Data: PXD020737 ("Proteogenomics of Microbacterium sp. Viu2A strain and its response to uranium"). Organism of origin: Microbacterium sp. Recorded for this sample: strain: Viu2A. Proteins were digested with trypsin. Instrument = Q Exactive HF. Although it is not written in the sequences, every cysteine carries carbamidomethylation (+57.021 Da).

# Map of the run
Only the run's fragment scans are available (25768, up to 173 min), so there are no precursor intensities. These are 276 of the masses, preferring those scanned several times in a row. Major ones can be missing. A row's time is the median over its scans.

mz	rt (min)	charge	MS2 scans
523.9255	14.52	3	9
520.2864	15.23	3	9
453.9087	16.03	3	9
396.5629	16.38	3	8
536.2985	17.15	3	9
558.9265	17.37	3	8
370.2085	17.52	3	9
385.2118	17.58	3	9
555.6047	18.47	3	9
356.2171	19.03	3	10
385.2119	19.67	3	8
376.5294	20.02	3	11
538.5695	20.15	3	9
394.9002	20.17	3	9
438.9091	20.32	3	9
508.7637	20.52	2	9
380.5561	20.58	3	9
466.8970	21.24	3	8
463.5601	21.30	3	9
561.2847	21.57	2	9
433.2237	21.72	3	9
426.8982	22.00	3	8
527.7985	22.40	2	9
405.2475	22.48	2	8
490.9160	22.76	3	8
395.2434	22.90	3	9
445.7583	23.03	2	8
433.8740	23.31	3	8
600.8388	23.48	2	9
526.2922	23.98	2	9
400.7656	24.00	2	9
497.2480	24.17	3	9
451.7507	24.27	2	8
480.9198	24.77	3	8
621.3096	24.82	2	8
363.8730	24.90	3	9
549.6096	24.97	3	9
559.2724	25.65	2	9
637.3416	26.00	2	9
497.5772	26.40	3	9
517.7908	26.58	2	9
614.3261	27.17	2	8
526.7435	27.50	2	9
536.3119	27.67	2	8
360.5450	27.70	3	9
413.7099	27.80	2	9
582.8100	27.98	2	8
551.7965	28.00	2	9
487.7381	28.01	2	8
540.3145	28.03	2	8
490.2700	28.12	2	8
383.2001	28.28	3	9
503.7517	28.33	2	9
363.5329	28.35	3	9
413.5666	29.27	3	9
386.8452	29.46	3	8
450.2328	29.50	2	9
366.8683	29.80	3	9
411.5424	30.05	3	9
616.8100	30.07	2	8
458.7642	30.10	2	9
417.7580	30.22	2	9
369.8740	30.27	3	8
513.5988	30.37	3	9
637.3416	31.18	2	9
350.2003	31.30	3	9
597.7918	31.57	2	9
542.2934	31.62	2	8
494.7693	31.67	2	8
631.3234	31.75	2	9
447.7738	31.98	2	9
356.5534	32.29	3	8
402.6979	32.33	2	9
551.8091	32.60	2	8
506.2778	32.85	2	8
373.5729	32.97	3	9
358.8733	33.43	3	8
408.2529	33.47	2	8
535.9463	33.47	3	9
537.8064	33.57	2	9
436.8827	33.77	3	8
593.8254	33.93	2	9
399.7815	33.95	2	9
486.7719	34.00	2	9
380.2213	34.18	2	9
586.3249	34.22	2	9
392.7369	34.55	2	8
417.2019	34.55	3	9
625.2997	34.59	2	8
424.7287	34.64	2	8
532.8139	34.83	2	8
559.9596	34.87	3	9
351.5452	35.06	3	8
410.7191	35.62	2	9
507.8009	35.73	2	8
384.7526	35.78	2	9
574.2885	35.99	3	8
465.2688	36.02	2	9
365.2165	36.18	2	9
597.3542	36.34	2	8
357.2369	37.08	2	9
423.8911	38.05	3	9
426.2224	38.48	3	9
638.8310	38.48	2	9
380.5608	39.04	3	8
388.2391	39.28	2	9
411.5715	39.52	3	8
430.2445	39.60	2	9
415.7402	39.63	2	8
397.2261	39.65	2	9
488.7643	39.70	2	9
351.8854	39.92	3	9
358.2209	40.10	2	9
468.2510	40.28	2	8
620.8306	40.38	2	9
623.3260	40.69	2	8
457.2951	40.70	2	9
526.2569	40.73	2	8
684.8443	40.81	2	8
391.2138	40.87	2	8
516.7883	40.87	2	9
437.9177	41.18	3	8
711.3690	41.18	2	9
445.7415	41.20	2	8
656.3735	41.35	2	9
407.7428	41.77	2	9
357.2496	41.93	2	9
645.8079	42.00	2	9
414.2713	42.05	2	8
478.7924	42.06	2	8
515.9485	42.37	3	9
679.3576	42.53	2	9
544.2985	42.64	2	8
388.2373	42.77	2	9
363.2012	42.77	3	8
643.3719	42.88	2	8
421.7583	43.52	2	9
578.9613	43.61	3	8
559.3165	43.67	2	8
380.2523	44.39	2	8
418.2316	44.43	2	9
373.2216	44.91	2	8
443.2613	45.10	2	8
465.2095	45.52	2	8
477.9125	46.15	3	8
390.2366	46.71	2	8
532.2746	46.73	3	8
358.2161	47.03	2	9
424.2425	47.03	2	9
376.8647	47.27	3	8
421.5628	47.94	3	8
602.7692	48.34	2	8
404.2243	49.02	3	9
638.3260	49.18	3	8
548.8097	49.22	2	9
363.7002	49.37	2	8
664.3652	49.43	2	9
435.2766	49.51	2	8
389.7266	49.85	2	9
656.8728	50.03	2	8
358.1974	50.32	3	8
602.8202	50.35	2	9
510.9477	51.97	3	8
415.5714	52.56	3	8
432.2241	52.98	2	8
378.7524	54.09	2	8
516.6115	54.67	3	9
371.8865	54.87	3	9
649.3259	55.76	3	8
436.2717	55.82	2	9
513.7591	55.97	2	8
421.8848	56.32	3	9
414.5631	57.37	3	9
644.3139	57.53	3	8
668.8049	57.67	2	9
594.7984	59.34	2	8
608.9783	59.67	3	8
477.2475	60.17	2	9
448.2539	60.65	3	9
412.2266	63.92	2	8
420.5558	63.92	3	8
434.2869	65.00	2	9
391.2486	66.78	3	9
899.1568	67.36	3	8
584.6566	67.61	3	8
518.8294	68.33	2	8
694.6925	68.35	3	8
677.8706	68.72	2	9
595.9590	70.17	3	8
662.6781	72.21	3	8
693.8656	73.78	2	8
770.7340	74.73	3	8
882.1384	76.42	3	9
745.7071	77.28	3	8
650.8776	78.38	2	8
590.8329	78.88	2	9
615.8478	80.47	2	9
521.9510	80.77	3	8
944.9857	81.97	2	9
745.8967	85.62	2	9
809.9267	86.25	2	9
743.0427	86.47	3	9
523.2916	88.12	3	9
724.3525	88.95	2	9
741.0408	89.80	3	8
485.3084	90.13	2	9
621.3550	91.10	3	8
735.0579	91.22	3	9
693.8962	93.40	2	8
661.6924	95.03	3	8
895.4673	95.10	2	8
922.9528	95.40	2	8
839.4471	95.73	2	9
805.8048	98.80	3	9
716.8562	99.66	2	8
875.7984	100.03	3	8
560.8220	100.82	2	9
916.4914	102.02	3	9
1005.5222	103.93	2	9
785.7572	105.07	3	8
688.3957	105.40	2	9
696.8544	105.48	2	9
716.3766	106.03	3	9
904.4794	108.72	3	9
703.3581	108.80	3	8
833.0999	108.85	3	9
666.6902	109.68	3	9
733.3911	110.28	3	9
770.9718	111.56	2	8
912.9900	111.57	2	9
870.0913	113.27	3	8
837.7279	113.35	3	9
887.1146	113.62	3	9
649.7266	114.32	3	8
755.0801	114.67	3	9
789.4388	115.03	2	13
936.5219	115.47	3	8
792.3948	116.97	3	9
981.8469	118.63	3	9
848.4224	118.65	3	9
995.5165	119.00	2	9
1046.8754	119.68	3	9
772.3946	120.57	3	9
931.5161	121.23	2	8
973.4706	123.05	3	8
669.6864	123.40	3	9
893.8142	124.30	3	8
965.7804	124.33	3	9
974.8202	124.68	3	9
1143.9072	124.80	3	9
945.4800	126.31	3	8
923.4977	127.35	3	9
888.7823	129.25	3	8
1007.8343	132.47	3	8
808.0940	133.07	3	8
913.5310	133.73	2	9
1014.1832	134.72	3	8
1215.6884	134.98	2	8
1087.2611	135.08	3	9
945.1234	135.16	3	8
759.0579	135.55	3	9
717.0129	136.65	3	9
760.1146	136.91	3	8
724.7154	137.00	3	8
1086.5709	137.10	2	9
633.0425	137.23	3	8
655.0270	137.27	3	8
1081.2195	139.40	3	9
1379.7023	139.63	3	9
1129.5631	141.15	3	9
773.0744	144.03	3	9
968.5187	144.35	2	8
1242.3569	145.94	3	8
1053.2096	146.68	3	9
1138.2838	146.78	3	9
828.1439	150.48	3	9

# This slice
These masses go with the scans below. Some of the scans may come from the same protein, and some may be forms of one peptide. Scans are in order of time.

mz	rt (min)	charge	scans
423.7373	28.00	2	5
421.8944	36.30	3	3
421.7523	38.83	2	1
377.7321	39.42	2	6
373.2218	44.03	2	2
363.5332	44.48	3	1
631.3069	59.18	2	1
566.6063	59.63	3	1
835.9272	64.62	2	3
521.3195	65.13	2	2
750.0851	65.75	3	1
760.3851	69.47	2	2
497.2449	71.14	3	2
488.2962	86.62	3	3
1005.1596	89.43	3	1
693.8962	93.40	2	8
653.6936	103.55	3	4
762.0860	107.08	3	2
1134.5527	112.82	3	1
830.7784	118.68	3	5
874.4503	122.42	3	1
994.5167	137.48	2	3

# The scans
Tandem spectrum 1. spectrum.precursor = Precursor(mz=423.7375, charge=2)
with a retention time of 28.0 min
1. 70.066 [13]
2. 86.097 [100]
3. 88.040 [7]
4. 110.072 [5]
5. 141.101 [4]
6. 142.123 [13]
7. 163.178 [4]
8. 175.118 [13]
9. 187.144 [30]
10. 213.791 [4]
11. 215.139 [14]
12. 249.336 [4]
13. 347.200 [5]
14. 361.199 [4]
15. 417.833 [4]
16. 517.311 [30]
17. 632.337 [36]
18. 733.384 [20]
Ranked matches: {"ITDGLTAR": "high, 99%"}
Protein: Alpha-ketoacid dehydrogenase subunit beta (F6W70_14765, A0A4Y4B7J1, Microbacterium maritypicum)
Matched peaks:
1. 70.066 [13] (n/a)
2. 86.097 [100] (imm(L/I))
3. 88.040 [7] (imm(D))
4. 110.072 [5] (n/a)
5. 141.101 [4] (n/a)
6. 142.123 [13] (n/a)
7. 163.178 [4] (n/a)
8. 175.118 [13] (y1)
9. 187.144 [30] (a2)
10. 213.791 [4] (n/a)
11. 215.139 [14] (b2)
12. 249.336 [4] (n/a)
13. 347.200 [5] (y3)
14. 361.199 [4] (n/a)
15. 417.833 [4] (n/a)
16. 517.311 [30] (y5)
17. 632.337 [36] (y6)
18. 733.384 [20] (y7)

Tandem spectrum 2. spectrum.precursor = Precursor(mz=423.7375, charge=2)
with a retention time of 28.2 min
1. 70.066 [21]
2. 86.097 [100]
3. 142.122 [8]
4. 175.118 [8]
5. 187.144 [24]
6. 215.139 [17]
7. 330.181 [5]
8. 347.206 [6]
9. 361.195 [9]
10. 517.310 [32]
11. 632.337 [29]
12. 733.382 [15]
The same precursor as scan 1 and at about the same time. The peaks in common include that scan's b2, y1, y3, y5, y6 and y7.
Ranked matches: {"ITDGLTAR": "high, 99%"}
Protein: Alpha-ketoacid dehydrogenase subunit beta (F6W70_14765, A0A4Y4B7J1, Microbacterium maritypicum)
Matched peaks:
1. 70.066 [21] (n/a)
2. 86.097 [100] (imm(L/I))
3. 142.122 [8] (n/a)
4. 175.118 [8] (y1)
5. 187.144 [24] (a2)
6. 215.139 [17] (b2)
7. 330.181 [5] (y3-NH3)
8. 347.206 [6] (y3)
9. 361.195 [9] (n/a)
10. 517.310 [32] (y5)
11. 632.337 [29] (y6)
12. 733.382 [15] (y7)

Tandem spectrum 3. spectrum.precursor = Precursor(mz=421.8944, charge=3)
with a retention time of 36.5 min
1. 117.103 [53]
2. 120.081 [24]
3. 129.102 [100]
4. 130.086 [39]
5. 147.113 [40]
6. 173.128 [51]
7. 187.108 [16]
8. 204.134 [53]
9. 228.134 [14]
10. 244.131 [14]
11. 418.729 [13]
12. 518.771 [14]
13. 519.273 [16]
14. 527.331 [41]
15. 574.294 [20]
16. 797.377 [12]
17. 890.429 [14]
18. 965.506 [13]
Ranked matches: {"VQAELRESFGK": "high, 99%"}
Protein: Large ribosomal subunit protein bL25 (rplY, A0A4Y4B805, Microbacterium maritypicum)
Matched peaks:
1. 117.103 [53] (n/a)
2. 120.081 [24] (imm(F))
3. 129.102 [100] (y1-H2O)
4. 130.086 [39] (y1-NH3)
5. 147.113 [40] (y1)
6. 173.128 [51] (n/a)
7. 187.108 [16] (y2-NH3)
8. 204.134 [53] (y2)
9. 228.134 [14] (b2)
10. 244.131 [14] (n/a)
11. 418.729 [13] (y7++)
12. 518.771 [14] (y9++)
13. 519.273 [16] (y9++ isotope)
14. 527.331 [41] (n/a)
15. 574.294 [20] (y10-NH3++)
16. 797.377 [12] (n/a)
17. 890.429 [14] (n/a)
18. 965.506 [13] (y8)

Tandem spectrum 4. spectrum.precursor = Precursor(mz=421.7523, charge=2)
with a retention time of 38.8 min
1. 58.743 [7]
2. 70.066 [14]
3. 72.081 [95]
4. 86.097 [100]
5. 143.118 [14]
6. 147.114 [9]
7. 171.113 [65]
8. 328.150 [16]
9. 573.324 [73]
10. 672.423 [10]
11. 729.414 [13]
Ranked matches: {"IGVPTEVK": "high, 99%"}
Protein: Alanine dehydrogenase (ald, A0AAJ5V9D9, Microbacterium maritypicum)
Matched peaks:
1. 58.743 [7] (n/a)
2. 70.066 [14] (imm(P))
3. 72.081 [95] (imm(V))
4. 86.097 [100] (imm(L/I))
5. 143.118 [14] (a2)
6. 147.114 [9] (y1)
7. 171.113 [65] (b2)
8. 328.150 [16] (internal-PTE)
9. 573.324 [73] (y5)
10. 672.423 [10] (n/a)
11. 729.414 [13] (y7)

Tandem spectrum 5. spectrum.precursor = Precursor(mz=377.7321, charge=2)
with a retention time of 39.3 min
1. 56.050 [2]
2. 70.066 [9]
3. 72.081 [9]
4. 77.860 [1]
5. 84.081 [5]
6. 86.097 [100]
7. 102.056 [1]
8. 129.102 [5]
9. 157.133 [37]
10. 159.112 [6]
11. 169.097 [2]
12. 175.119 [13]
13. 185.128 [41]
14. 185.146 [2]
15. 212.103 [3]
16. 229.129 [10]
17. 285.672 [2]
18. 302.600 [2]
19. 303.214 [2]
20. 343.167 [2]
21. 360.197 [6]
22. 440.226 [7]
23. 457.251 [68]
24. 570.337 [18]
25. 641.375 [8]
Ranked matches: {"LALPNAR": "high, 99%"}
Protein: ATP-dependent Clp protease proteolytic subunit (NMQ05_07520, A0ACD4BAA0, Microbacterium maritypicum)
Matched peaks:
1. 56.050 [2] (n/a)
2. 70.066 [9] (imm(P))
3. 72.081 [9] (n/a)
4. 77.860 [1] (n/a)
5. 84.081 [5] (n/a)
6. 86.097 [100] (imm(L/I))
7. 102.056 [1] (n/a)
8. 129.102 [5] (n/a)
9. 157.133 [37] (a2)
10. 159.112 [6] (n/a)
11. 169.097 [2] (n/a)
12. 175.119 [13] (y1)
13. 185.128 [41] (b2)
14. 185.146 [2] (n/a)
15. 212.103 [3] (internal-PN)
16. 229.129 [10] (y4++)
17. 285.672 [2] (y5++)
18. 302.600 [2] (n/a)
19. 303.214 [2] (n/a)
20. 343.167 [2] (n/a)
21. 360.197 [6] (y3)
22. 440.226 [7] (y4-NH3)
23. 457.251 [68] (y4)
24. 570.337 [18] (y5)
25. 641.375 [8] (y6)

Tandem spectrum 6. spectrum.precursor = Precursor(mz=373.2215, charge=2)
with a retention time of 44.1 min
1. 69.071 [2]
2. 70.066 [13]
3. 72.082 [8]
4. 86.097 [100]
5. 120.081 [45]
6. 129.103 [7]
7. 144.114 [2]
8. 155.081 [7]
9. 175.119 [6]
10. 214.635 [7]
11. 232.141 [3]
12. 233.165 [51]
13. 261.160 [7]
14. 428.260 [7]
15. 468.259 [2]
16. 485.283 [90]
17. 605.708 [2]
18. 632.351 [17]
Ranked matches: {"IFGPVGR": "high, 99%"}
Protein: 50S ribosomal protein L14 (rplN, A0ACD4B3V3, Microbacterium maritypicum)
Matched peaks:
1. 69.071 [2] (n/a)
2. 70.066 [13] (imm(P))
3. 72.082 [8] (imm(V))
4. 86.097 [100] (imm(L/I))
5. 120.081 [45] (imm(F))
6. 129.103 [7] (n/a)
7. 144.114 [2] (n/a)
8. 155.081 [7] (internal-GP)
9. 175.119 [6] (y1)
10. 214.635 [7] (y4++)
11. 232.141 [3] (y2)
12. 233.165 [51] (a2)
13. 261.160 [7] (b2)
14. 428.260 [7] (y4)
15. 468.259 [2] (y5-NH3)
16. 485.283 [90] (y5)
17. 605.708 [2] (n/a)
18. 632.351 [17] (y6)

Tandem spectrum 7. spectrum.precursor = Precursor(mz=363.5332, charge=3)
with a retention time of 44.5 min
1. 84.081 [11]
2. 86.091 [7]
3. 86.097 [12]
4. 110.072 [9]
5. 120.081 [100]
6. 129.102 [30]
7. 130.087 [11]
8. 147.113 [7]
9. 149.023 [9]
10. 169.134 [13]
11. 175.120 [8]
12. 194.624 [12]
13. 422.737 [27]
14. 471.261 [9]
Ranked matches: {"FPVEIDGRR": "high, 99%"}
Protein: biotin carboxylase (F6W70_11620, A0AAD3X0K8, Microbacterium maritypicum)
Matched peaks:
1. 84.081 [11] (n/a)
2. 86.091 [7] (n/a)
3. 86.097 [12] (imm(L/I))
4. 110.072 [9] (n/a)
5. 120.081 [100] (imm(F))
6. 129.102 [30] (n/a)
7. 130.087 [11] (n/a)
8. 147.113 [7] (n/a)
9. 149.023 [9] (n/a)
10. 169.134 [13] (n/a)
11. 175.120 [8] (y1)
12. 194.624 [12] (y3++)
13. 422.737 [27] (y7++)
14. 471.261 [9] (y8++)

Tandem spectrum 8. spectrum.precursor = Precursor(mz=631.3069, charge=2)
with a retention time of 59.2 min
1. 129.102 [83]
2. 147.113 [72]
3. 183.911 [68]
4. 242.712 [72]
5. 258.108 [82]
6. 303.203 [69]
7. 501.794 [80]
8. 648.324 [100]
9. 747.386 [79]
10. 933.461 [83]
Ranked matches: {"AEGAWVTDVEGK": "fairly high, 90%"}
Protein: ornithine aminotransferase (rocD, A0A4Y4BBV9, Microbacterium maritypicum)
Matched peaks:
1. 129.102 [83] (y1-H2O)
2. 147.113 [72] (y1)
3. 183.911 [68] (n/a)
4. 242.712 [72] (n/a)
5. 258.108 [82] (b3)
6. 303.203 [69] (n/a)
7. 501.794 [80] (n/a)
8. 648.324 [100] (y6)
9. 747.386 [79] (y7)
10. 933.461 [83] (y8)

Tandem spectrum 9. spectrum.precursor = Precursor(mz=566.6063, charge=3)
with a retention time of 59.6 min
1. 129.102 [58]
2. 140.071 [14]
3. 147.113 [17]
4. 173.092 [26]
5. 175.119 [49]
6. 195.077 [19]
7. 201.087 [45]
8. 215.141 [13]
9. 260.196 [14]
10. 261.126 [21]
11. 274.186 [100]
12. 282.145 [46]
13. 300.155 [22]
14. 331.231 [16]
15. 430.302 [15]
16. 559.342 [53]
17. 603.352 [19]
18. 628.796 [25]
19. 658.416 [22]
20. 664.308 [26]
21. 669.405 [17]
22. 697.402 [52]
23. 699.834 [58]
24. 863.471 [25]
Ranked matches: {"EAVAAFGRGECFVER": "fairly high, 90%"}
Protein: biotin carboxylase (F6W70_11620, A0AAD3X0K8, Microbacterium maritypicum)
Matched peaks:
1. 129.102 [58] (n/a)
2. 140.071 [14] (n/a)
3. 147.113 [17] (n/a)
4. 173.092 [26] (a2)
5. 175.119 [49] (y1)
6. 195.077 [19] (n/a)
7. 201.087 [45] (b2)
8. 215.141 [13] (n/a)
9. 260.196 [14] (n/a)
10. 261.126 [21] (n/a)
11. 274.186 [100] (n/a)
12. 282.145 [46] (b3-H2O)
13. 300.155 [22] (b3)
14. 331.231 [16] (n/a)
15. 430.302 [15] (n/a)
16. 559.342 [53] (n/a)
17. 603.352 [19] (n/a)
18. 628.796 [25] (y10++)
19. 658.416 [22] (n/a)
20. 664.308 [26] (y11++)
21. 669.405 [17] (n/a)
22. 697.402 [52] (n/a)
23. 699.834 [58] (y12++)
24. 863.471 [25] (n/a)

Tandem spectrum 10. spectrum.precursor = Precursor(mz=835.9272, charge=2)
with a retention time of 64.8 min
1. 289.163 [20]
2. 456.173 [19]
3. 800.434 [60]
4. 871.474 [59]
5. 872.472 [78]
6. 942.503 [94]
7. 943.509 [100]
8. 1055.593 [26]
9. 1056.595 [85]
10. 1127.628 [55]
Ranked matches: {"AASEDAALAAGLNVQGGR": "fairly high, 90%"}
Protein: Alanine dehydrogenase (ald, A0AAJ5V9D9, Microbacterium maritypicum)
Matched peaks:
1. 289.163 [20] (y3)
2. 456.173 [19] (b5-H2O)
3. 800.434 [60] (y8)
4. 871.474 [59] (y9)
5. 872.472 [78] (n/a)
6. 942.503 [94] (y10)
7. 943.509 [100] (y10 isotope)
8. 1055.593 [26] (y11)
9. 1056.595 [85] (n/a)
10. 1127.628 [55] (n/a)

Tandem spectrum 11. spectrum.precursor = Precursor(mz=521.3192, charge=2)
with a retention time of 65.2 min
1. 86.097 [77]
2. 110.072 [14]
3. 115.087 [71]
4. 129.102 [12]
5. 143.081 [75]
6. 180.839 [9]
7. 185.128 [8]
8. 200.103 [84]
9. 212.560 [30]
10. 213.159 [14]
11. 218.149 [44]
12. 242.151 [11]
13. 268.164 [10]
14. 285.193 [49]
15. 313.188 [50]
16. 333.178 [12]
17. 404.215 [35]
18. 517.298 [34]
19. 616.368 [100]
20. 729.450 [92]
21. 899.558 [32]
Ranked matches: {"AAGLIVIADAK": "high, 99%"}
Protein: Orotidine-5'-phosphate decarboxylase (pyrF, A0AAJ5VE74, Microbacterium maritypicum)
Matched peaks:
1. 86.097 [77] (imm(L/I))
2. 110.072 [14] (n/a)
3. 115.087 [71] (a2)
4. 129.102 [12] (y1-H2O)
5. 143.081 [75] (b2)
6. 180.839 [9] (n/a)
7. 185.128 [8] (internal-IA)
8. 200.103 [84] (b3)
9. 212.560 [30] (n/a)
10. 213.159 [14] (internal-IV)
11. 218.149 [44] (y2)
12. 242.151 [11] (internal-AGL)
13. 268.164 [10] (n/a)
14. 285.193 [49] (a4)
15. 313.188 [50] (b4)
16. 333.178 [12] (y3)
17. 404.215 [35] (y4)
18. 517.298 [34] (y5)
19. 616.368 [100] (y6)
20. 729.450 [92] (y7)
21. 899.558 [32] (y9)

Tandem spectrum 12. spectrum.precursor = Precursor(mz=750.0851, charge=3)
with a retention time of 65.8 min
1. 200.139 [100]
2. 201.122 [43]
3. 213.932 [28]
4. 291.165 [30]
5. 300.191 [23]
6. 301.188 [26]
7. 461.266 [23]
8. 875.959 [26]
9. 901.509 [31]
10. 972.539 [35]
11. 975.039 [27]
Ranked matches: {"AKTVVIGGGVAGEHAAANALGLGSK": "fairly high, 90%"}
Protein: Alanine dehydrogenase (ald, A0AAJ5V9D9, Microbacterium maritypicum)
Matched peaks:
1. 200.139 [100] (b2)
2. 201.122 [43] (internal-TV)
3. 213.932 [28] (n/a)
4. 291.165 [30] (y3)
5. 300.191 [23] (internal-TVV)
6. 301.188 [26] (b3)
7. 461.266 [23] (y5)
8. 875.959 [26] (n/a)
9. 901.509 [31] (y10)
10. 972.539 [35] (y11)
11. 975.039 [27] (n/a)

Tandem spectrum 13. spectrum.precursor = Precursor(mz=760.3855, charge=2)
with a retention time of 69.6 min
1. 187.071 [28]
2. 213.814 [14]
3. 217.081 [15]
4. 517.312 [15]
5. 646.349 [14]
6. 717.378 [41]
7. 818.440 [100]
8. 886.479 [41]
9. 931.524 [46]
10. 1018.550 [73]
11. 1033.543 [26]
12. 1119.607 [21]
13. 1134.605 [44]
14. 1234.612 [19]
Ranked matches: {"GEVDTSITAELGTAR": "high, 99%"}
Protein: Alpha-ketoacid dehydrogenase subunit beta (F6W70_14765, A0A4Y4B7J1, Microbacterium maritypicum)
Matched peaks:
1. 187.071 [28] (b2)
2. 213.814 [14] (n/a)
3. 217.081 [15] (internal-DT)
4. 517.312 [15] (y5)
5. 646.349 [14] (y6)
6. 717.378 [41] (y7)
7. 818.440 [100] (y8)
8. 886.479 [41] (n/a)
9. 931.524 [46] (y9)
10. 1018.550 [73] (y10)
11. 1033.543 [26] (n/a)
12. 1119.607 [21] (y11)
13. 1134.605 [44] (n/a)
14. 1234.612 [19] (y12)

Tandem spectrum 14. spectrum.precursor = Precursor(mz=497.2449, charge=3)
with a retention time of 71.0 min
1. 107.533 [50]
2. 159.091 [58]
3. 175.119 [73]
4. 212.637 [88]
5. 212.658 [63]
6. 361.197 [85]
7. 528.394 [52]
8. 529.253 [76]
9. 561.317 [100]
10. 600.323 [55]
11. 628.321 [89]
Ranked matches: {"WRDAVADDSLWR": "fairly high, 90%"}
Protein: Aminoglycoside phosphotransferase domain-containing protein (MLI01_17330, A0A4Y4B521, Microbacterium maritypicum)
Matched peaks:
1. 107.533 [50] (n/a)
2. 159.091 [58] (imm(W))
3. 175.119 [73] (y1)
4. 212.637 [88] (n/a)
5. 212.658 [63] (n/a)
6. 361.197 [85] (y2)
7. 528.394 [52] (n/a)
8. 529.253 [76] (b4)
9. 561.317 [100] (y4)
10. 600.323 [55] (a5)
11. 628.321 [89] (b5)

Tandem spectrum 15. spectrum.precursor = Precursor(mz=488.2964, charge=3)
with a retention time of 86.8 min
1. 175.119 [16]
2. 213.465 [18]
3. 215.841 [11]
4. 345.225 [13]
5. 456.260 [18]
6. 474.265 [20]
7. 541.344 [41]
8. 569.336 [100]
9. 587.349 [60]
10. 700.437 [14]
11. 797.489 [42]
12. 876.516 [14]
Ranked matches: {"IRDALPPLLEAVR": "high, 99%"}
Protein: Phospho-2-dehydro-3-deoxyheptonate aldolase (F6W70_10415, A0A4Y4B7J5, Microbacterium maritypicum)
Matched peaks:
1. 175.119 [16] (y1)
2. 213.465 [18] (n/a)
3. 215.841 [11] (n/a)
4. 345.225 [13] (y3)
5. 456.260 [18] (b4)
6. 474.265 [20] (y4)
7. 541.344 [41] (a5)
8. 569.336 [100] (b5)
9. 587.349 [60] (y5)
10. 700.437 [14] (y6)
11. 797.489 [42] (y7)
12. 876.516 [14] (b8)

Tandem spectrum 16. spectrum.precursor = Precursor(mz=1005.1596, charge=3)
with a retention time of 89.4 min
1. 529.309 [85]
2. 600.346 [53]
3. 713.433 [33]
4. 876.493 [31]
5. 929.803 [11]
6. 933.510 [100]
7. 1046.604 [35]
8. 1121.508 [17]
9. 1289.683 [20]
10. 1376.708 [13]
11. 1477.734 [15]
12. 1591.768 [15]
Ranked matches: {"AKAAYDDADTVMAVNTSGGEIGYLAPTVGR": "fairly high, 90%"}
Protein: ABC transporter substrate-binding protein (F6W70_13110, A0AAD3X151, Microbacterium maritypicum)
Matched peaks:
1. 529.309 [85] (y5)
2. 600.346 [53] (y6)
3. 713.433 [33] (y7)
4. 876.493 [31] (y8)
5. 929.803 [11] (n/a)
6. 933.510 [100] (y9)
7. 1046.604 [35] (y10)
8. 1121.508 [17] (b11)
9. 1289.683 [20] (y13)
10. 1376.708 [13] (y14)
11. 1477.734 [15] (n/a)
12. 1591.768 [15] (n/a)

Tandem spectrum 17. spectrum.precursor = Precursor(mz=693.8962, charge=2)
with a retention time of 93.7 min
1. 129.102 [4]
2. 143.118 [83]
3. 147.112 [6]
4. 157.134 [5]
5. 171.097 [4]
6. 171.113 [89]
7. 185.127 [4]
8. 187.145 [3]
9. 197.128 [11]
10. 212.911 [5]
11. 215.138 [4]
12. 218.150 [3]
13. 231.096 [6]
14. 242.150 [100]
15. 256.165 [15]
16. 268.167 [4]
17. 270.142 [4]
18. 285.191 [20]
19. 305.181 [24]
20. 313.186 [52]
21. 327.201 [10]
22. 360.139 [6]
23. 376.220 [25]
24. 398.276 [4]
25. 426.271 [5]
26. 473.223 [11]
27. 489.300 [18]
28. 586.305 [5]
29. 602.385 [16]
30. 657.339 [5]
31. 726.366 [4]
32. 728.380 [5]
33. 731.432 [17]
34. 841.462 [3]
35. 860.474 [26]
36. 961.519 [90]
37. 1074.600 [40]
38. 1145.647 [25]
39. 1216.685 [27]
Ranked matches: {"AVAAITEELLASAK": "high, 99%"}
Protein: Chaperonin GroEL (groL, A0ACD4B3T3, Microbacterium maritypicum)
Matched peaks:
1. 129.102 [4] (y1-H2O)
2. 143.118 [83] (a2)
3. 147.112 [6] (y1)
4. 157.134 [5] (internal-AI-CO)
5. 171.097 [4] (n/a)
6. 171.113 [89] (b2)
7. 185.127 [4] (internal-AI)
8. 187.145 [3] (internal-IT-CO)
9. 197.128 [11] (internal-IT-H2O)
10. 212.911 [5] (n/a)
11. 215.138 [4] (internal-IT)
12. 218.150 [3] (y2)
13. 231.096 [6] (internal-TE)
14. 242.150 [100] (b3)
15. 256.165 [15] (internal-AAI)
16. 268.167 [4] (n/a)
17. 270.142 [4] (n/a)
18. 285.191 [20] (a4)
19. 305.181 [24] (y3)
20. 313.186 [52] (b4)
21. 327.201 [10] (n/a)
22. 360.139 [6] (internal-TEE)
23. 376.220 [25] (y4)
24. 398.276 [4] (a5)
25. 426.271 [5] (b5)
26. 473.223 [11] (internal-ITEE)
27. 489.300 [18] (y5)
28. 586.305 [5] (n/a)
29. 602.385 [16] (y6)
30. 657.339 [5] (n/a)
31. 726.366 [4] (n/a)
32. 728.380 [5] (n/a)
33. 731.432 [17] (y7)
34. 841.462 [3] (n/a)
35. 860.474 [26] (y8)
36. 961.519 [90] (y9)
37. 1074.600 [40] (y10)
38. 1145.647 [25] (y11)
39. 1216.685 [27] (y12)

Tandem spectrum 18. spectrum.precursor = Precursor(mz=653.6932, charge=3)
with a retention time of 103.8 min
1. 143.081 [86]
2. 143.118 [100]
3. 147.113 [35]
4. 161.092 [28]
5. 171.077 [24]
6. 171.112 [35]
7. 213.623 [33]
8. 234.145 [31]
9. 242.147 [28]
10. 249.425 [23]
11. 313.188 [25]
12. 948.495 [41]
Compared with scan 17, the neutral mass is about 572.28 Da heavier. Recurring here: scan 17's b2, b3, b4 and y1. Shifted by that mass: scan 17's y4 to 948.495 (y9 here).
Ranked matches: {"AVAAITEELLASAKEIDSK": "fairly high, 90%"}
Protein: Chaperonin GroEL (groL, A0ACD4B3T3, Microbacterium maritypicum)
Matched peaks:
1. 143.081 [86] (internal-AA)
2. 143.118 [100] (a2)
3. 147.113 [35] (y1)
4. 161.092 [28] (n/a)
5. 171.077 [24] (n/a)
6. 171.112 [35] (b2)
7. 213.623 [33] (n/a)
8. 234.145 [31] (y2)
9. 242.147 [28] (b3)
10. 249.425 [23] (n/a)
11. 313.188 [25] (b4)
12. 948.495 [41] (y9)

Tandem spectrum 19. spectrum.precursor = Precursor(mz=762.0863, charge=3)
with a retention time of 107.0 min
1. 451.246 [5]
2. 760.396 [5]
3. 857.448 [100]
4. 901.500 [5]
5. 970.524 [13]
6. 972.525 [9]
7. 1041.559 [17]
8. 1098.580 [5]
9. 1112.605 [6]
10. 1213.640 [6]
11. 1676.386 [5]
Ranked matches: {"GRSPFTLAAAVTAALPGAEVTGAR": "fairly high, 90%"}
Protein: Aminoglycoside phosphotransferase domain-containing protein (MLI01_17330, A0A4Y4B521, Microbacterium maritypicum)
Matched peaks:
1. 451.246 [5] (b9++)
2. 760.396 [5] (y8)
3. 857.448 [100] (y9)
4. 901.500 [5] (b9)
5. 970.524 [13] (y10)
6. 972.525 [9] (b10)
7. 1041.559 [17] (y11)
8. 1098.580 [5] (n/a)
9. 1112.605 [6] (y12)
10. 1213.640 [6] (y13)
11. 1676.386 [5] (n/a)

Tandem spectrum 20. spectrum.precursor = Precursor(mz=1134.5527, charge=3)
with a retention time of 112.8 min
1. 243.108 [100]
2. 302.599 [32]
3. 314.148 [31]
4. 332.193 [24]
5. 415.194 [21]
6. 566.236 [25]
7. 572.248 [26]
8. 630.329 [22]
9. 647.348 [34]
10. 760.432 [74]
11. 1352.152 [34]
Ranked matches: {"NAGATWVDEEVVVDEGLVSSRTPDDLPAFNAK": "low, 60%", "anything else": "low, 40%"}
Protein: Type 1 glutamine amidotransferase (NMQ05_13820, A0ACD4B430, Microbacterium maritypicum), if the peptide is right
Matched peaks:
1. 243.108 [100] (b3)
2. 302.599 [32] (n/a)
3. 314.148 [31] (b4)
4. 332.193 [24] (y3)
5. 415.194 [21] (b5)
6. 566.236 [25] (n/a)
7. 572.248 [26] (n/a)
8. 630.329 [22] (y6-NH3)
9. 647.348 [34] (y6)
10. 760.432 [74] (y7)
11. 1352.152 [34] (n/a)

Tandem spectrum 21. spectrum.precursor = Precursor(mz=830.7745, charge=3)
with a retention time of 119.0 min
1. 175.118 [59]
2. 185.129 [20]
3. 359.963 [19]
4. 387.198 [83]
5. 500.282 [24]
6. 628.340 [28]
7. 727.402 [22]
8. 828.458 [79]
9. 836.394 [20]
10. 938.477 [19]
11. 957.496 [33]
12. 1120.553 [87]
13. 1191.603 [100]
Ranked matches: {"ALTTALVEAGTTAVAYETVQLPDR": "fairly high, 90%"}
Protein: Alanine dehydrogenase (ald, A0AAJ5V9D9, Microbacterium maritypicum)
Matched peaks:
1. 175.118 [59] (y1)
2. 185.129 [20] (b2)
3. 359.963 [19] (n/a)
4. 387.198 [83] (y3)
5. 500.282 [24] (y4)
6. 628.340 [28] (y5)
7. 727.402 [22] (y6)
8. 828.458 [79] (y7)
9. 836.394 [20] (n/a)
10. 938.477 [19] (n/a)
11. 957.496 [33] (y8)
12. 1120.553 [87] (y9)
13. 1191.603 [100] (y10)

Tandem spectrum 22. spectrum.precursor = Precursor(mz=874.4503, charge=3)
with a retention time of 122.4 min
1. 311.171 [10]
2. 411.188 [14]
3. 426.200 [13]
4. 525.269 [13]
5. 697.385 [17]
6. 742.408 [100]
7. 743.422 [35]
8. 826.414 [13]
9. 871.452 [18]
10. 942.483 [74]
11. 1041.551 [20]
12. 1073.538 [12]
Ranked matches: {"QLDALGVEYTYVDLVAEPAAADVAK": "fairly high, 90%"}
Protein: Glutaredoxin family protein (NMQ05_02665, A0ACD4B7T9, Microbacterium maritypicum)
Matched peaks:
1. 311.171 [10] (internal-PAAA)
2. 411.188 [14] (b4-NH3)
3. 426.200 [13] (n/a)
4. 525.269 [13] (n/a)
5. 697.385 [17] (b7)
6. 742.408 [100] (y8)
7. 743.422 [35] (n/a)
8. 826.414 [13] (b8)
9. 871.452 [18] (y9)
10. 942.483 [74] (y10)
11. 1041.551 [20] (y11)
12. 1073.538 [12] (n/a)

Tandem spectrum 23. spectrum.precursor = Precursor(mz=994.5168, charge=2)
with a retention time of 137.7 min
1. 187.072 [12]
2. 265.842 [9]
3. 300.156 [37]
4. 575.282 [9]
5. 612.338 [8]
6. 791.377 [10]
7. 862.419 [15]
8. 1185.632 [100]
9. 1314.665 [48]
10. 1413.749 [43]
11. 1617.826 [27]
Ranked matches: {"DALAGFVEPLIAASEEEVK": "fairly high, 90%"}
Protein: Fructose-bisphosphate aldolase (fbaA, A0AAD3X654, Microbacterium maritypicum)
Matched peaks:
1. 187.072 [12] (b2)
2. 265.842 [9] (n/a)
3. 300.156 [37] (b3)
4. 575.282 [9] (b6)
5. 612.338 [8] (n/a)
6. 791.377 [10] (y7)
7. 862.419 [15] (y8)
8. 1185.632 [100] (y11)
9. 1314.665 [48] (y12)
10. 1413.749 [43] (y13)
11. 1617.826 [27] (y15)

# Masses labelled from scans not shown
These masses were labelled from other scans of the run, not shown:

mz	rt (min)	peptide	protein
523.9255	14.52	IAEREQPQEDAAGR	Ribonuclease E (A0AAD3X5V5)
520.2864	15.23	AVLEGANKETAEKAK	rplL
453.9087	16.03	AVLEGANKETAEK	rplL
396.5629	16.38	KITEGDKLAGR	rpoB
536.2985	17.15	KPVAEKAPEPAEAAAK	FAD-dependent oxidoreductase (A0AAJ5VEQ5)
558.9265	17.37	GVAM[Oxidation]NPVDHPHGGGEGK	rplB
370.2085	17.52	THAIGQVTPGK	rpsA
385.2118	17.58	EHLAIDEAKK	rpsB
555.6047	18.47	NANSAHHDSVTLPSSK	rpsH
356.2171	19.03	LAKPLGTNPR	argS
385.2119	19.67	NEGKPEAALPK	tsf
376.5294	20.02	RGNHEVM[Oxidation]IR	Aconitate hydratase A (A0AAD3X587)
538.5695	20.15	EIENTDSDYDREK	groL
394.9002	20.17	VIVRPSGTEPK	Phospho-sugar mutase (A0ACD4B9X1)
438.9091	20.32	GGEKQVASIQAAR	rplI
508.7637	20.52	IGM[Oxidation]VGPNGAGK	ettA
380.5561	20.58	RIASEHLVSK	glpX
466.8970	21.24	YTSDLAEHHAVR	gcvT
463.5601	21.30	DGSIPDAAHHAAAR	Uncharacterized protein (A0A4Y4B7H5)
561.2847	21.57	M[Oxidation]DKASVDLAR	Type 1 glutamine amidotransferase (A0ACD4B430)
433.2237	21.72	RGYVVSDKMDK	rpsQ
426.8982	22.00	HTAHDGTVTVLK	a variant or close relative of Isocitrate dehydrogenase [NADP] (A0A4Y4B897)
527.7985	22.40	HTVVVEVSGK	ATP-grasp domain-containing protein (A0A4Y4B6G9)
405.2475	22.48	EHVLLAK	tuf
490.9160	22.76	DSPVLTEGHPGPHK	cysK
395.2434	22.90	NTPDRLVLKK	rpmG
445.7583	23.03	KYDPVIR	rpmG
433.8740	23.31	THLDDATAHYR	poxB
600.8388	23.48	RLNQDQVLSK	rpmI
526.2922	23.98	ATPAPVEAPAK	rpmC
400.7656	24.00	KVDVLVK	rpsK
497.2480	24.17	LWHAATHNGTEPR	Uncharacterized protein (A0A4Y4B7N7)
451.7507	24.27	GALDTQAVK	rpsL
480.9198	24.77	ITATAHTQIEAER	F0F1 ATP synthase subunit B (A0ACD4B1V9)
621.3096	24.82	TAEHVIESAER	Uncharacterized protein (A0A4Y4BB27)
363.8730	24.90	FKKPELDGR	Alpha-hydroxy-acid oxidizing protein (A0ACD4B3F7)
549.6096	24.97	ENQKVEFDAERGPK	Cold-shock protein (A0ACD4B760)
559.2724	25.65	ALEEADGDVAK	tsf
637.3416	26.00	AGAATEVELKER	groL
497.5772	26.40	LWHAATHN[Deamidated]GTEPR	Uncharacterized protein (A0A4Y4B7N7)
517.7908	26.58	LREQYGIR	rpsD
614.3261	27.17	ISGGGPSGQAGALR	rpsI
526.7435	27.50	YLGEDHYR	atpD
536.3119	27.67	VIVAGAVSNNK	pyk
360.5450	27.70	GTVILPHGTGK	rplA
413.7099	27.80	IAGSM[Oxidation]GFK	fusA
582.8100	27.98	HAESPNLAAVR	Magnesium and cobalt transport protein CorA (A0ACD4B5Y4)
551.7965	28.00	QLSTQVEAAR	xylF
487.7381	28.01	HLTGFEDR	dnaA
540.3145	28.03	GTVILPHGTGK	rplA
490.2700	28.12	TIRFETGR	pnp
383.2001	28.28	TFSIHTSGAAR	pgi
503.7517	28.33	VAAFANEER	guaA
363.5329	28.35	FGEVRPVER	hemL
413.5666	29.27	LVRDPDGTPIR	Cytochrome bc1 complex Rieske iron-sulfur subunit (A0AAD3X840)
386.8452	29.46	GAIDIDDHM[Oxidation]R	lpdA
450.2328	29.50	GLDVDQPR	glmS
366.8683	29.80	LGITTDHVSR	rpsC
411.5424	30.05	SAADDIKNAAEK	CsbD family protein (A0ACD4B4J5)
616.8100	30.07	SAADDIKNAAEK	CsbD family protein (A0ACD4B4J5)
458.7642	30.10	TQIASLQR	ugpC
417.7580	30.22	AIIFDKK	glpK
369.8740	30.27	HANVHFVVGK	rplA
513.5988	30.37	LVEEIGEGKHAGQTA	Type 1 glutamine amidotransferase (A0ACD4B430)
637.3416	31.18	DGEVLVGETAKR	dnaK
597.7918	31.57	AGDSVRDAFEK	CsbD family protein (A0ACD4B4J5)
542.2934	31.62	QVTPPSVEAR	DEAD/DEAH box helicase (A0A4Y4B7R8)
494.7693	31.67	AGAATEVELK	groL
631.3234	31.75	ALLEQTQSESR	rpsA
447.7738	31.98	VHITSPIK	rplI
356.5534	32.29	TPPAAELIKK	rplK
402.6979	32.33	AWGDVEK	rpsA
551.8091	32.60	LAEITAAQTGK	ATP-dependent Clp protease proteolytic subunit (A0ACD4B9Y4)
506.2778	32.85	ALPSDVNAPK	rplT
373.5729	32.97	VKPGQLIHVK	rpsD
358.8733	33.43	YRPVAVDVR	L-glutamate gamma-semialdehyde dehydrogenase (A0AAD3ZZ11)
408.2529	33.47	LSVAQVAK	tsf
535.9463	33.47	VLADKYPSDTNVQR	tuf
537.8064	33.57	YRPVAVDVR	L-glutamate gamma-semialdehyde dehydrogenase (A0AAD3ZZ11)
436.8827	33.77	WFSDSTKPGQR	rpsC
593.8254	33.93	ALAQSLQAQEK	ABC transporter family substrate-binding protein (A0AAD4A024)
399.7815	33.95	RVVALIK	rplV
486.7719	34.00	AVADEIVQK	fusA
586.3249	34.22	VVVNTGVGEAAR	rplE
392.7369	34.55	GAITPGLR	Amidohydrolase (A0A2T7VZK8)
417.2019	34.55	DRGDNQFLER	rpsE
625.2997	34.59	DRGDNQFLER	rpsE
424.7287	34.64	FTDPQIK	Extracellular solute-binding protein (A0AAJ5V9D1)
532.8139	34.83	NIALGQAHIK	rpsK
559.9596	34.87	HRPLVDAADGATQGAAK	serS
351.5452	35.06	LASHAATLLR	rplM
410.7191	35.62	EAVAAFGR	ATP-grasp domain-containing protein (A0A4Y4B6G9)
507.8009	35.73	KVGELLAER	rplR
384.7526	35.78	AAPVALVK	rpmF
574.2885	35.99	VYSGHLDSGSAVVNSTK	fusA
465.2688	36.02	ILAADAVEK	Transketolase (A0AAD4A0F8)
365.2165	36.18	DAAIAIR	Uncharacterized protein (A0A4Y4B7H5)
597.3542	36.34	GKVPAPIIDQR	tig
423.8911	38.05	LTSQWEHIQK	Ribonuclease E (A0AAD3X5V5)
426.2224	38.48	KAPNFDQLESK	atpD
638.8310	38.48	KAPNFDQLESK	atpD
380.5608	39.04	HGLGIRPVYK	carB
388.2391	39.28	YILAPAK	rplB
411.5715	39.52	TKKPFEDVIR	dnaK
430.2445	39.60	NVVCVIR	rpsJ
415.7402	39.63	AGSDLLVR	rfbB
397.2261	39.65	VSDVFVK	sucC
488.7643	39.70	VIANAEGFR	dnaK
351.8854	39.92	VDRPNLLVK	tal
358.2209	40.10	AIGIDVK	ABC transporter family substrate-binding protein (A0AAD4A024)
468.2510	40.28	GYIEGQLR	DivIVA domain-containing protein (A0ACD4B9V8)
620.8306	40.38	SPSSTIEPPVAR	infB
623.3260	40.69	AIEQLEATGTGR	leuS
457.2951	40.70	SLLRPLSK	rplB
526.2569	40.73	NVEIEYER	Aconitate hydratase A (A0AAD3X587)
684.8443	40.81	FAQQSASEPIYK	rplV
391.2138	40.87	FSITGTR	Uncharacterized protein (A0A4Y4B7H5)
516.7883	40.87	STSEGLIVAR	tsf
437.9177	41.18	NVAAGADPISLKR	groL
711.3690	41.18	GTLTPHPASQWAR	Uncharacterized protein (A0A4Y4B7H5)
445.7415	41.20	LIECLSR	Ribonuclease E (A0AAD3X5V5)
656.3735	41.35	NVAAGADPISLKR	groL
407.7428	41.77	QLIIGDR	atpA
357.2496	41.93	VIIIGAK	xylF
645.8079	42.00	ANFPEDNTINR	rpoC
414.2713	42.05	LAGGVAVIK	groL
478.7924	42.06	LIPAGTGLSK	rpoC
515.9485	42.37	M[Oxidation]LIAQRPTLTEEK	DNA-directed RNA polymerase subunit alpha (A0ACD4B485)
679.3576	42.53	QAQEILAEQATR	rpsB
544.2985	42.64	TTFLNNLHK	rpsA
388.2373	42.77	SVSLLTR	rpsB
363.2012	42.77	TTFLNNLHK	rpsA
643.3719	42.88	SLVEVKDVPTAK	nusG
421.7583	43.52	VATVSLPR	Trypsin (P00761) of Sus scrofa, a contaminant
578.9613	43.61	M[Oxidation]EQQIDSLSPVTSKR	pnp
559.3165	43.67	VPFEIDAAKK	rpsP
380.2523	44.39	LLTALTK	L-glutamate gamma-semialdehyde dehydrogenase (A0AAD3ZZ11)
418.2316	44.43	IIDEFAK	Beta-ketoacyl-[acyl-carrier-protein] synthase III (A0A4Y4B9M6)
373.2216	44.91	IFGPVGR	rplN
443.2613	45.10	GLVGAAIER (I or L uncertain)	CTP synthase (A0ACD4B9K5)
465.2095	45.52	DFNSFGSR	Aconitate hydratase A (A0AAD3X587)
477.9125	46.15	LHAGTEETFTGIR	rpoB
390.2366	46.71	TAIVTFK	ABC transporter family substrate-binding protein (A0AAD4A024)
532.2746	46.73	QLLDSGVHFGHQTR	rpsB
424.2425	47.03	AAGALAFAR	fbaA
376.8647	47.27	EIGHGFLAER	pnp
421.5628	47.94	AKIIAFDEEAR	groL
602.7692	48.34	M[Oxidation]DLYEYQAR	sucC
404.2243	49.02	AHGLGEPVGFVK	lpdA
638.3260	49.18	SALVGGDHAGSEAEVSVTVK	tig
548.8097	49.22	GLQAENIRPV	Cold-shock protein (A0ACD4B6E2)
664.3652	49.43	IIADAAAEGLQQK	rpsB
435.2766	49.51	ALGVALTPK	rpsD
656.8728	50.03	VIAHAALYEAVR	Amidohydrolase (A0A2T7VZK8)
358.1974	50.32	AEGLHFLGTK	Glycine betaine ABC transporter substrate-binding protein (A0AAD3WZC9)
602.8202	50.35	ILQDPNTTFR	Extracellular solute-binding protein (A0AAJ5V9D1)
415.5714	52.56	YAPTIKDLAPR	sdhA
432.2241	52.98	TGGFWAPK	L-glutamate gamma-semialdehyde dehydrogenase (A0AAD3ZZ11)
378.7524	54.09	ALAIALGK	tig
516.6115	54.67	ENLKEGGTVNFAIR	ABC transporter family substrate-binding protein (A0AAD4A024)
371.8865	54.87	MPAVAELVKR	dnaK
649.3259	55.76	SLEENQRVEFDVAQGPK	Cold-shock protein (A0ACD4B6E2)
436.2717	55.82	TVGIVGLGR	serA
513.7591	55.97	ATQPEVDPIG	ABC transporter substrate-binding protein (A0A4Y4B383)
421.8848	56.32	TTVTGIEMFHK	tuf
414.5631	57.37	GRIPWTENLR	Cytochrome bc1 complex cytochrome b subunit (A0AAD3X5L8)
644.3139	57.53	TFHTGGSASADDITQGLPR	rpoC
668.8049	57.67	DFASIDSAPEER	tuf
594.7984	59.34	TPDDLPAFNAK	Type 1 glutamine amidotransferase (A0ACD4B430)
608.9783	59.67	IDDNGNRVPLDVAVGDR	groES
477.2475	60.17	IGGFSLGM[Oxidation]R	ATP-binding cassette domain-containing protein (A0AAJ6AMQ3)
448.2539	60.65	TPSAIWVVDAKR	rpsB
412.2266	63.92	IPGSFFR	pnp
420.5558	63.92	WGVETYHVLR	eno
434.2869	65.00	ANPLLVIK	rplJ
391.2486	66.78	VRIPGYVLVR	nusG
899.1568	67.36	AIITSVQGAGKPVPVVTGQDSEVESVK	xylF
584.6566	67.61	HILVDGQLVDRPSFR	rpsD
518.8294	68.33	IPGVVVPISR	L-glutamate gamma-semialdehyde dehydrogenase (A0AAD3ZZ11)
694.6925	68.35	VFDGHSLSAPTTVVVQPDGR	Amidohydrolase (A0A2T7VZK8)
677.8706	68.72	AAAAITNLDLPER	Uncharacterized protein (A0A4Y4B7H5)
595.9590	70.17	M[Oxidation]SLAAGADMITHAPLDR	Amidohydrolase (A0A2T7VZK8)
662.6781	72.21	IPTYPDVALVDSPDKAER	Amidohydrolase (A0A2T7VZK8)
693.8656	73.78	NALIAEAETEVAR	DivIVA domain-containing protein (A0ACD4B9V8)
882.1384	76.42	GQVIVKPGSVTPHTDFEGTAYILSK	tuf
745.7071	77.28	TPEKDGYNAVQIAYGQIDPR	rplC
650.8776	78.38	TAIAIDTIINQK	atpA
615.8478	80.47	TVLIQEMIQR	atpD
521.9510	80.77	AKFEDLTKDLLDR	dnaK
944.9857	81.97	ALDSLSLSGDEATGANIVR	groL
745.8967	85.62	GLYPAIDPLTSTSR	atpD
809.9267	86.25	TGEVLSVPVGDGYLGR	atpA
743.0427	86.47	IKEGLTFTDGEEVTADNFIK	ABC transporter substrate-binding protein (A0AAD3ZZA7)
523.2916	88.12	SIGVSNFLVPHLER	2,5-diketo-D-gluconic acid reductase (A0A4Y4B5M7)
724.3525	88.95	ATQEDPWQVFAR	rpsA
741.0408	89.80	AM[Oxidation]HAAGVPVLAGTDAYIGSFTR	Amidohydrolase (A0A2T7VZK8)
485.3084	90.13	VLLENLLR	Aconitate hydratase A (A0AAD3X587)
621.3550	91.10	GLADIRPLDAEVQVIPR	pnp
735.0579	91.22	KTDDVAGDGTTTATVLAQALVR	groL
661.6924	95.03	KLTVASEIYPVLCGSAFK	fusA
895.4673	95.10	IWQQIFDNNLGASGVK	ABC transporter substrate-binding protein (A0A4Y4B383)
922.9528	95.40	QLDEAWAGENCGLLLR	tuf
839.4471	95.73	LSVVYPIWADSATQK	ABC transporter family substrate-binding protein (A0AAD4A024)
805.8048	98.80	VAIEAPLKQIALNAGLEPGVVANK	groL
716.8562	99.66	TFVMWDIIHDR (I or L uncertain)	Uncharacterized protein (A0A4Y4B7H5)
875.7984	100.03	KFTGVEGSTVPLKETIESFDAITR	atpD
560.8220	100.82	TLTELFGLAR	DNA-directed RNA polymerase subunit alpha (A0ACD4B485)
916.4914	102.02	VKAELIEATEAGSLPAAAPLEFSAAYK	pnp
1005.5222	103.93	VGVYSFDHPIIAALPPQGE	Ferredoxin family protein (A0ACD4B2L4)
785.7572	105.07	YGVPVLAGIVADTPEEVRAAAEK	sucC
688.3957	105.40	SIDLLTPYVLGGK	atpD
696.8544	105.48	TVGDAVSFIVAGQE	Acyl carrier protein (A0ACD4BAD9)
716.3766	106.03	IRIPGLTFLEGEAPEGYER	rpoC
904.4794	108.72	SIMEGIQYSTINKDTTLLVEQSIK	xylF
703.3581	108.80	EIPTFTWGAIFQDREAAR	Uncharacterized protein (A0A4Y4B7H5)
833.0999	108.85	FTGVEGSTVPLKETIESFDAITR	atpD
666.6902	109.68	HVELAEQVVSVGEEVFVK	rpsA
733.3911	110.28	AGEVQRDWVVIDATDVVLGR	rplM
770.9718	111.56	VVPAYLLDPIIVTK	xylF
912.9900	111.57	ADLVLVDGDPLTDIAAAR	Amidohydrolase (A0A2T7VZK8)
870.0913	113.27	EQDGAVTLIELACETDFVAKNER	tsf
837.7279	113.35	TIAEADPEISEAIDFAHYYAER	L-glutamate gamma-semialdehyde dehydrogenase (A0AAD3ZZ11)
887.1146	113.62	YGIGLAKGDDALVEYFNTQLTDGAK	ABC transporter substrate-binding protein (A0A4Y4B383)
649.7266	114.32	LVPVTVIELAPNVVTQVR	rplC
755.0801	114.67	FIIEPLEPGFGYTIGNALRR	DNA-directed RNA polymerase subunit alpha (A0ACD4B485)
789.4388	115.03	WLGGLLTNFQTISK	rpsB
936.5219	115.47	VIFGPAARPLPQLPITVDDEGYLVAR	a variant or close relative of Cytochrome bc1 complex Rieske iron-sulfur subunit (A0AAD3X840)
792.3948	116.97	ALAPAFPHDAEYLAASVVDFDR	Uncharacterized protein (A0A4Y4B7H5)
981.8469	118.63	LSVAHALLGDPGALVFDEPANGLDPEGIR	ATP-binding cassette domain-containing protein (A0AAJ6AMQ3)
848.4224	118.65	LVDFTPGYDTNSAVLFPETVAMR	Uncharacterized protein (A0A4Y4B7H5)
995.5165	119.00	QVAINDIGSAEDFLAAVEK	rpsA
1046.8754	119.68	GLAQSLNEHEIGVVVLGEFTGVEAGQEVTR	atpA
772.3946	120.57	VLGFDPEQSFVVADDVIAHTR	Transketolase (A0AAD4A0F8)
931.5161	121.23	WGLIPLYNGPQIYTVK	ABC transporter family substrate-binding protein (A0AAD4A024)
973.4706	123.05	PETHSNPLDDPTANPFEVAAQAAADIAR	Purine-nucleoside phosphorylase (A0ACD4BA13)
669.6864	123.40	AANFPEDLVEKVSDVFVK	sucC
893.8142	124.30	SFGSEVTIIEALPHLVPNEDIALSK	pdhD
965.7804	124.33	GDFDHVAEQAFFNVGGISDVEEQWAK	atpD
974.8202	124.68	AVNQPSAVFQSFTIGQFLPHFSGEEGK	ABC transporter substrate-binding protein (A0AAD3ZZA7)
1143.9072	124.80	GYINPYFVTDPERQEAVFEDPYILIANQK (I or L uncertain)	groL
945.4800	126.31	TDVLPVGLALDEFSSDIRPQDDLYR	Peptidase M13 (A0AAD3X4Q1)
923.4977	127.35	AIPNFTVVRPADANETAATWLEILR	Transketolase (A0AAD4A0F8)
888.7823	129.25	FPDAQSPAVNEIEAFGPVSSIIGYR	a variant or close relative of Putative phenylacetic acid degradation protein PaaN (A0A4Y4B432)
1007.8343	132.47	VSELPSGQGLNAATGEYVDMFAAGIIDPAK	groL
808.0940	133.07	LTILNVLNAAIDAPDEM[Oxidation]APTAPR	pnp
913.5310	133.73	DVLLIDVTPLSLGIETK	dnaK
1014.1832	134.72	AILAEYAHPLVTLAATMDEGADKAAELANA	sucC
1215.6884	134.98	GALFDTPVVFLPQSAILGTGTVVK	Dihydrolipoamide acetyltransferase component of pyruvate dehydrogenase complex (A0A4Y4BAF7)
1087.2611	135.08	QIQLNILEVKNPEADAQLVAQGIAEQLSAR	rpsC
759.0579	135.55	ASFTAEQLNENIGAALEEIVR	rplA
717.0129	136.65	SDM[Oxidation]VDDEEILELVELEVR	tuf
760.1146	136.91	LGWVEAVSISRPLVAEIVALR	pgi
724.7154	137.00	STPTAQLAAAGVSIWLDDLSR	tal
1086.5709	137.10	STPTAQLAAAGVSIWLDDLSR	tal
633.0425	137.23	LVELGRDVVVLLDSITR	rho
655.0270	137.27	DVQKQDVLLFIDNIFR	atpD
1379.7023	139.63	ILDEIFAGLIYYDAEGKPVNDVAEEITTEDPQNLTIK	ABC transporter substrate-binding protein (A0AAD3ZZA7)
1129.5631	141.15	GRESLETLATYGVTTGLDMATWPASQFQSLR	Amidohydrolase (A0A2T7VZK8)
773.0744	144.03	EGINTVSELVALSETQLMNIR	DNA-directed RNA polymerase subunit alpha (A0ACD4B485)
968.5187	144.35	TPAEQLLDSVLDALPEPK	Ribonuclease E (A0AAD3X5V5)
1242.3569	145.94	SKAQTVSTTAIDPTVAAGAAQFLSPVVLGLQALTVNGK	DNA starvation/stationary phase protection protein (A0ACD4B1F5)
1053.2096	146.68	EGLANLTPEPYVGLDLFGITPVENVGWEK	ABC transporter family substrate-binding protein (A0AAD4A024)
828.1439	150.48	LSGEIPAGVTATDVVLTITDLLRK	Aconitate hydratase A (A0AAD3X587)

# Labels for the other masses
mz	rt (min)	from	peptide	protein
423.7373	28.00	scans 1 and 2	ITDGLTAR	Alpha-ketoacid dehydrogenase subunit beta (A0A4Y4B7J1)
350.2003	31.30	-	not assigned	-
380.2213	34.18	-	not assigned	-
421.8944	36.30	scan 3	VQAELRESFGK	rplY
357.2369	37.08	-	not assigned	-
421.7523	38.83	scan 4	IGVPTEVK	ald
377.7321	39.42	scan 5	LALPNAR	ATP-dependent Clp protease proteolytic subunit (A0ACD4BAA0)
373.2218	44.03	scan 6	IFGPVGR	rplN
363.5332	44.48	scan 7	FPVEIDGRR	biotin carboxylase (A0AAD3X0K8)
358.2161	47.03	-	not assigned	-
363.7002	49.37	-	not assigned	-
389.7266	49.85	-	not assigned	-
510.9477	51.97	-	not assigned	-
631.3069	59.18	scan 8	AEGAWVTDVEGK	rocD
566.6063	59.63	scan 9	EAVAAFGRGECFVER	biotin carboxylase (A0AAD3X0K8)
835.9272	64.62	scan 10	AASEDAALAAGLNVQGGR	ald
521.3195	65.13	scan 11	AAGLIVIADAK	pyrF
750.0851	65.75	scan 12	AKTVVIGGGVAGEHAAANALGLGSK	ald
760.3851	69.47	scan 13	GEVDTSITAELGTAR	Alpha-ketoacid dehydrogenase subunit beta (A0A4Y4B7J1)
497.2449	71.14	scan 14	WRDAVADDSLWR	Aminoglycoside phosphotransferase domain-containing protein (A0A4Y4B521)
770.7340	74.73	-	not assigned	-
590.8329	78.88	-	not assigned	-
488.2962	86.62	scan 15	IRDALPPLLEAVR	Phospho-2-dehydro-3-deoxyheptonate aldolase (A0A4Y4B7J5)
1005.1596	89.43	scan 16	AKAAYDDADTVMAVNTSGGEIGYLAPTVGR	ABC transporter substrate-binding protein (A0AAD3X151)
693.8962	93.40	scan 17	AVAAITEELLASAK	groL
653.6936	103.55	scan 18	AVAAITEELLASAKEIDSK	groL
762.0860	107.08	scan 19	GRSPFTLAAAVTAALPGAEVTGAR	Aminoglycoside phosphotransferase domain-containing protein (A0A4Y4B521)
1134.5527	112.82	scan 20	NAGATWVDEEVVVDEGLVSSRTPDDLPAFNAK (uncertain)	Type 1 glutamine amidotransferase (A0ACD4B430), if the peptide is right
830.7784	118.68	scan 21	ALTTALVEAGTTAVAYETVQLPDR	ald
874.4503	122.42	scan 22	QLDALGVEYTYVDLVAEPAAADVAK	Glutaredoxin family protein (A0ACD4B7T9)
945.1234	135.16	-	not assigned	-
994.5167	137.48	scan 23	DALAGFVEPLIAASEEEVK	fbaA
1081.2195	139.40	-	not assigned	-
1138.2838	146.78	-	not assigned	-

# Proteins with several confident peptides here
- Scans 1, 2 and 13: 2 peptides of Alpha-ketoacid dehydrogenase subunit beta (F6W70_14765, A0A4Y4B7J1, Microbacterium maritypicum). These scans cover residues 55-62 and 196-210 of its 341 residues.
- Scans 4, 10, 12 and 21: 4 peptides of Alanine dehydrogenase (ald, A0AAJ5V9D9, Microbacterium maritypicum). These scans cover residues 3-10, 102-125, 169-193 and 332-349 of its 364 residues.
- Scans 7 and 9: 2 peptides of biotin carboxylase (F6W70_11620, A0AAD3X0K8, Microbacterium maritypicum). These scans cover residues 195-209 and 475-483 of its 579 residues.
- Scans 14 and 19: 2 peptides of Aminoglycoside phosphotransferase domain-containing protein (MLI01_17330, A0A4Y4B521, Microbacterium maritypicum). These scans cover residues 26-49 and 201-212 of its 477 residues.
- Scans 17 and 18: 2 peptides of Chaperonin GroEL (groL, A0ACD4B3T3, Microbacterium maritypicum). These scans cover residues 122-140 of its 539 residues.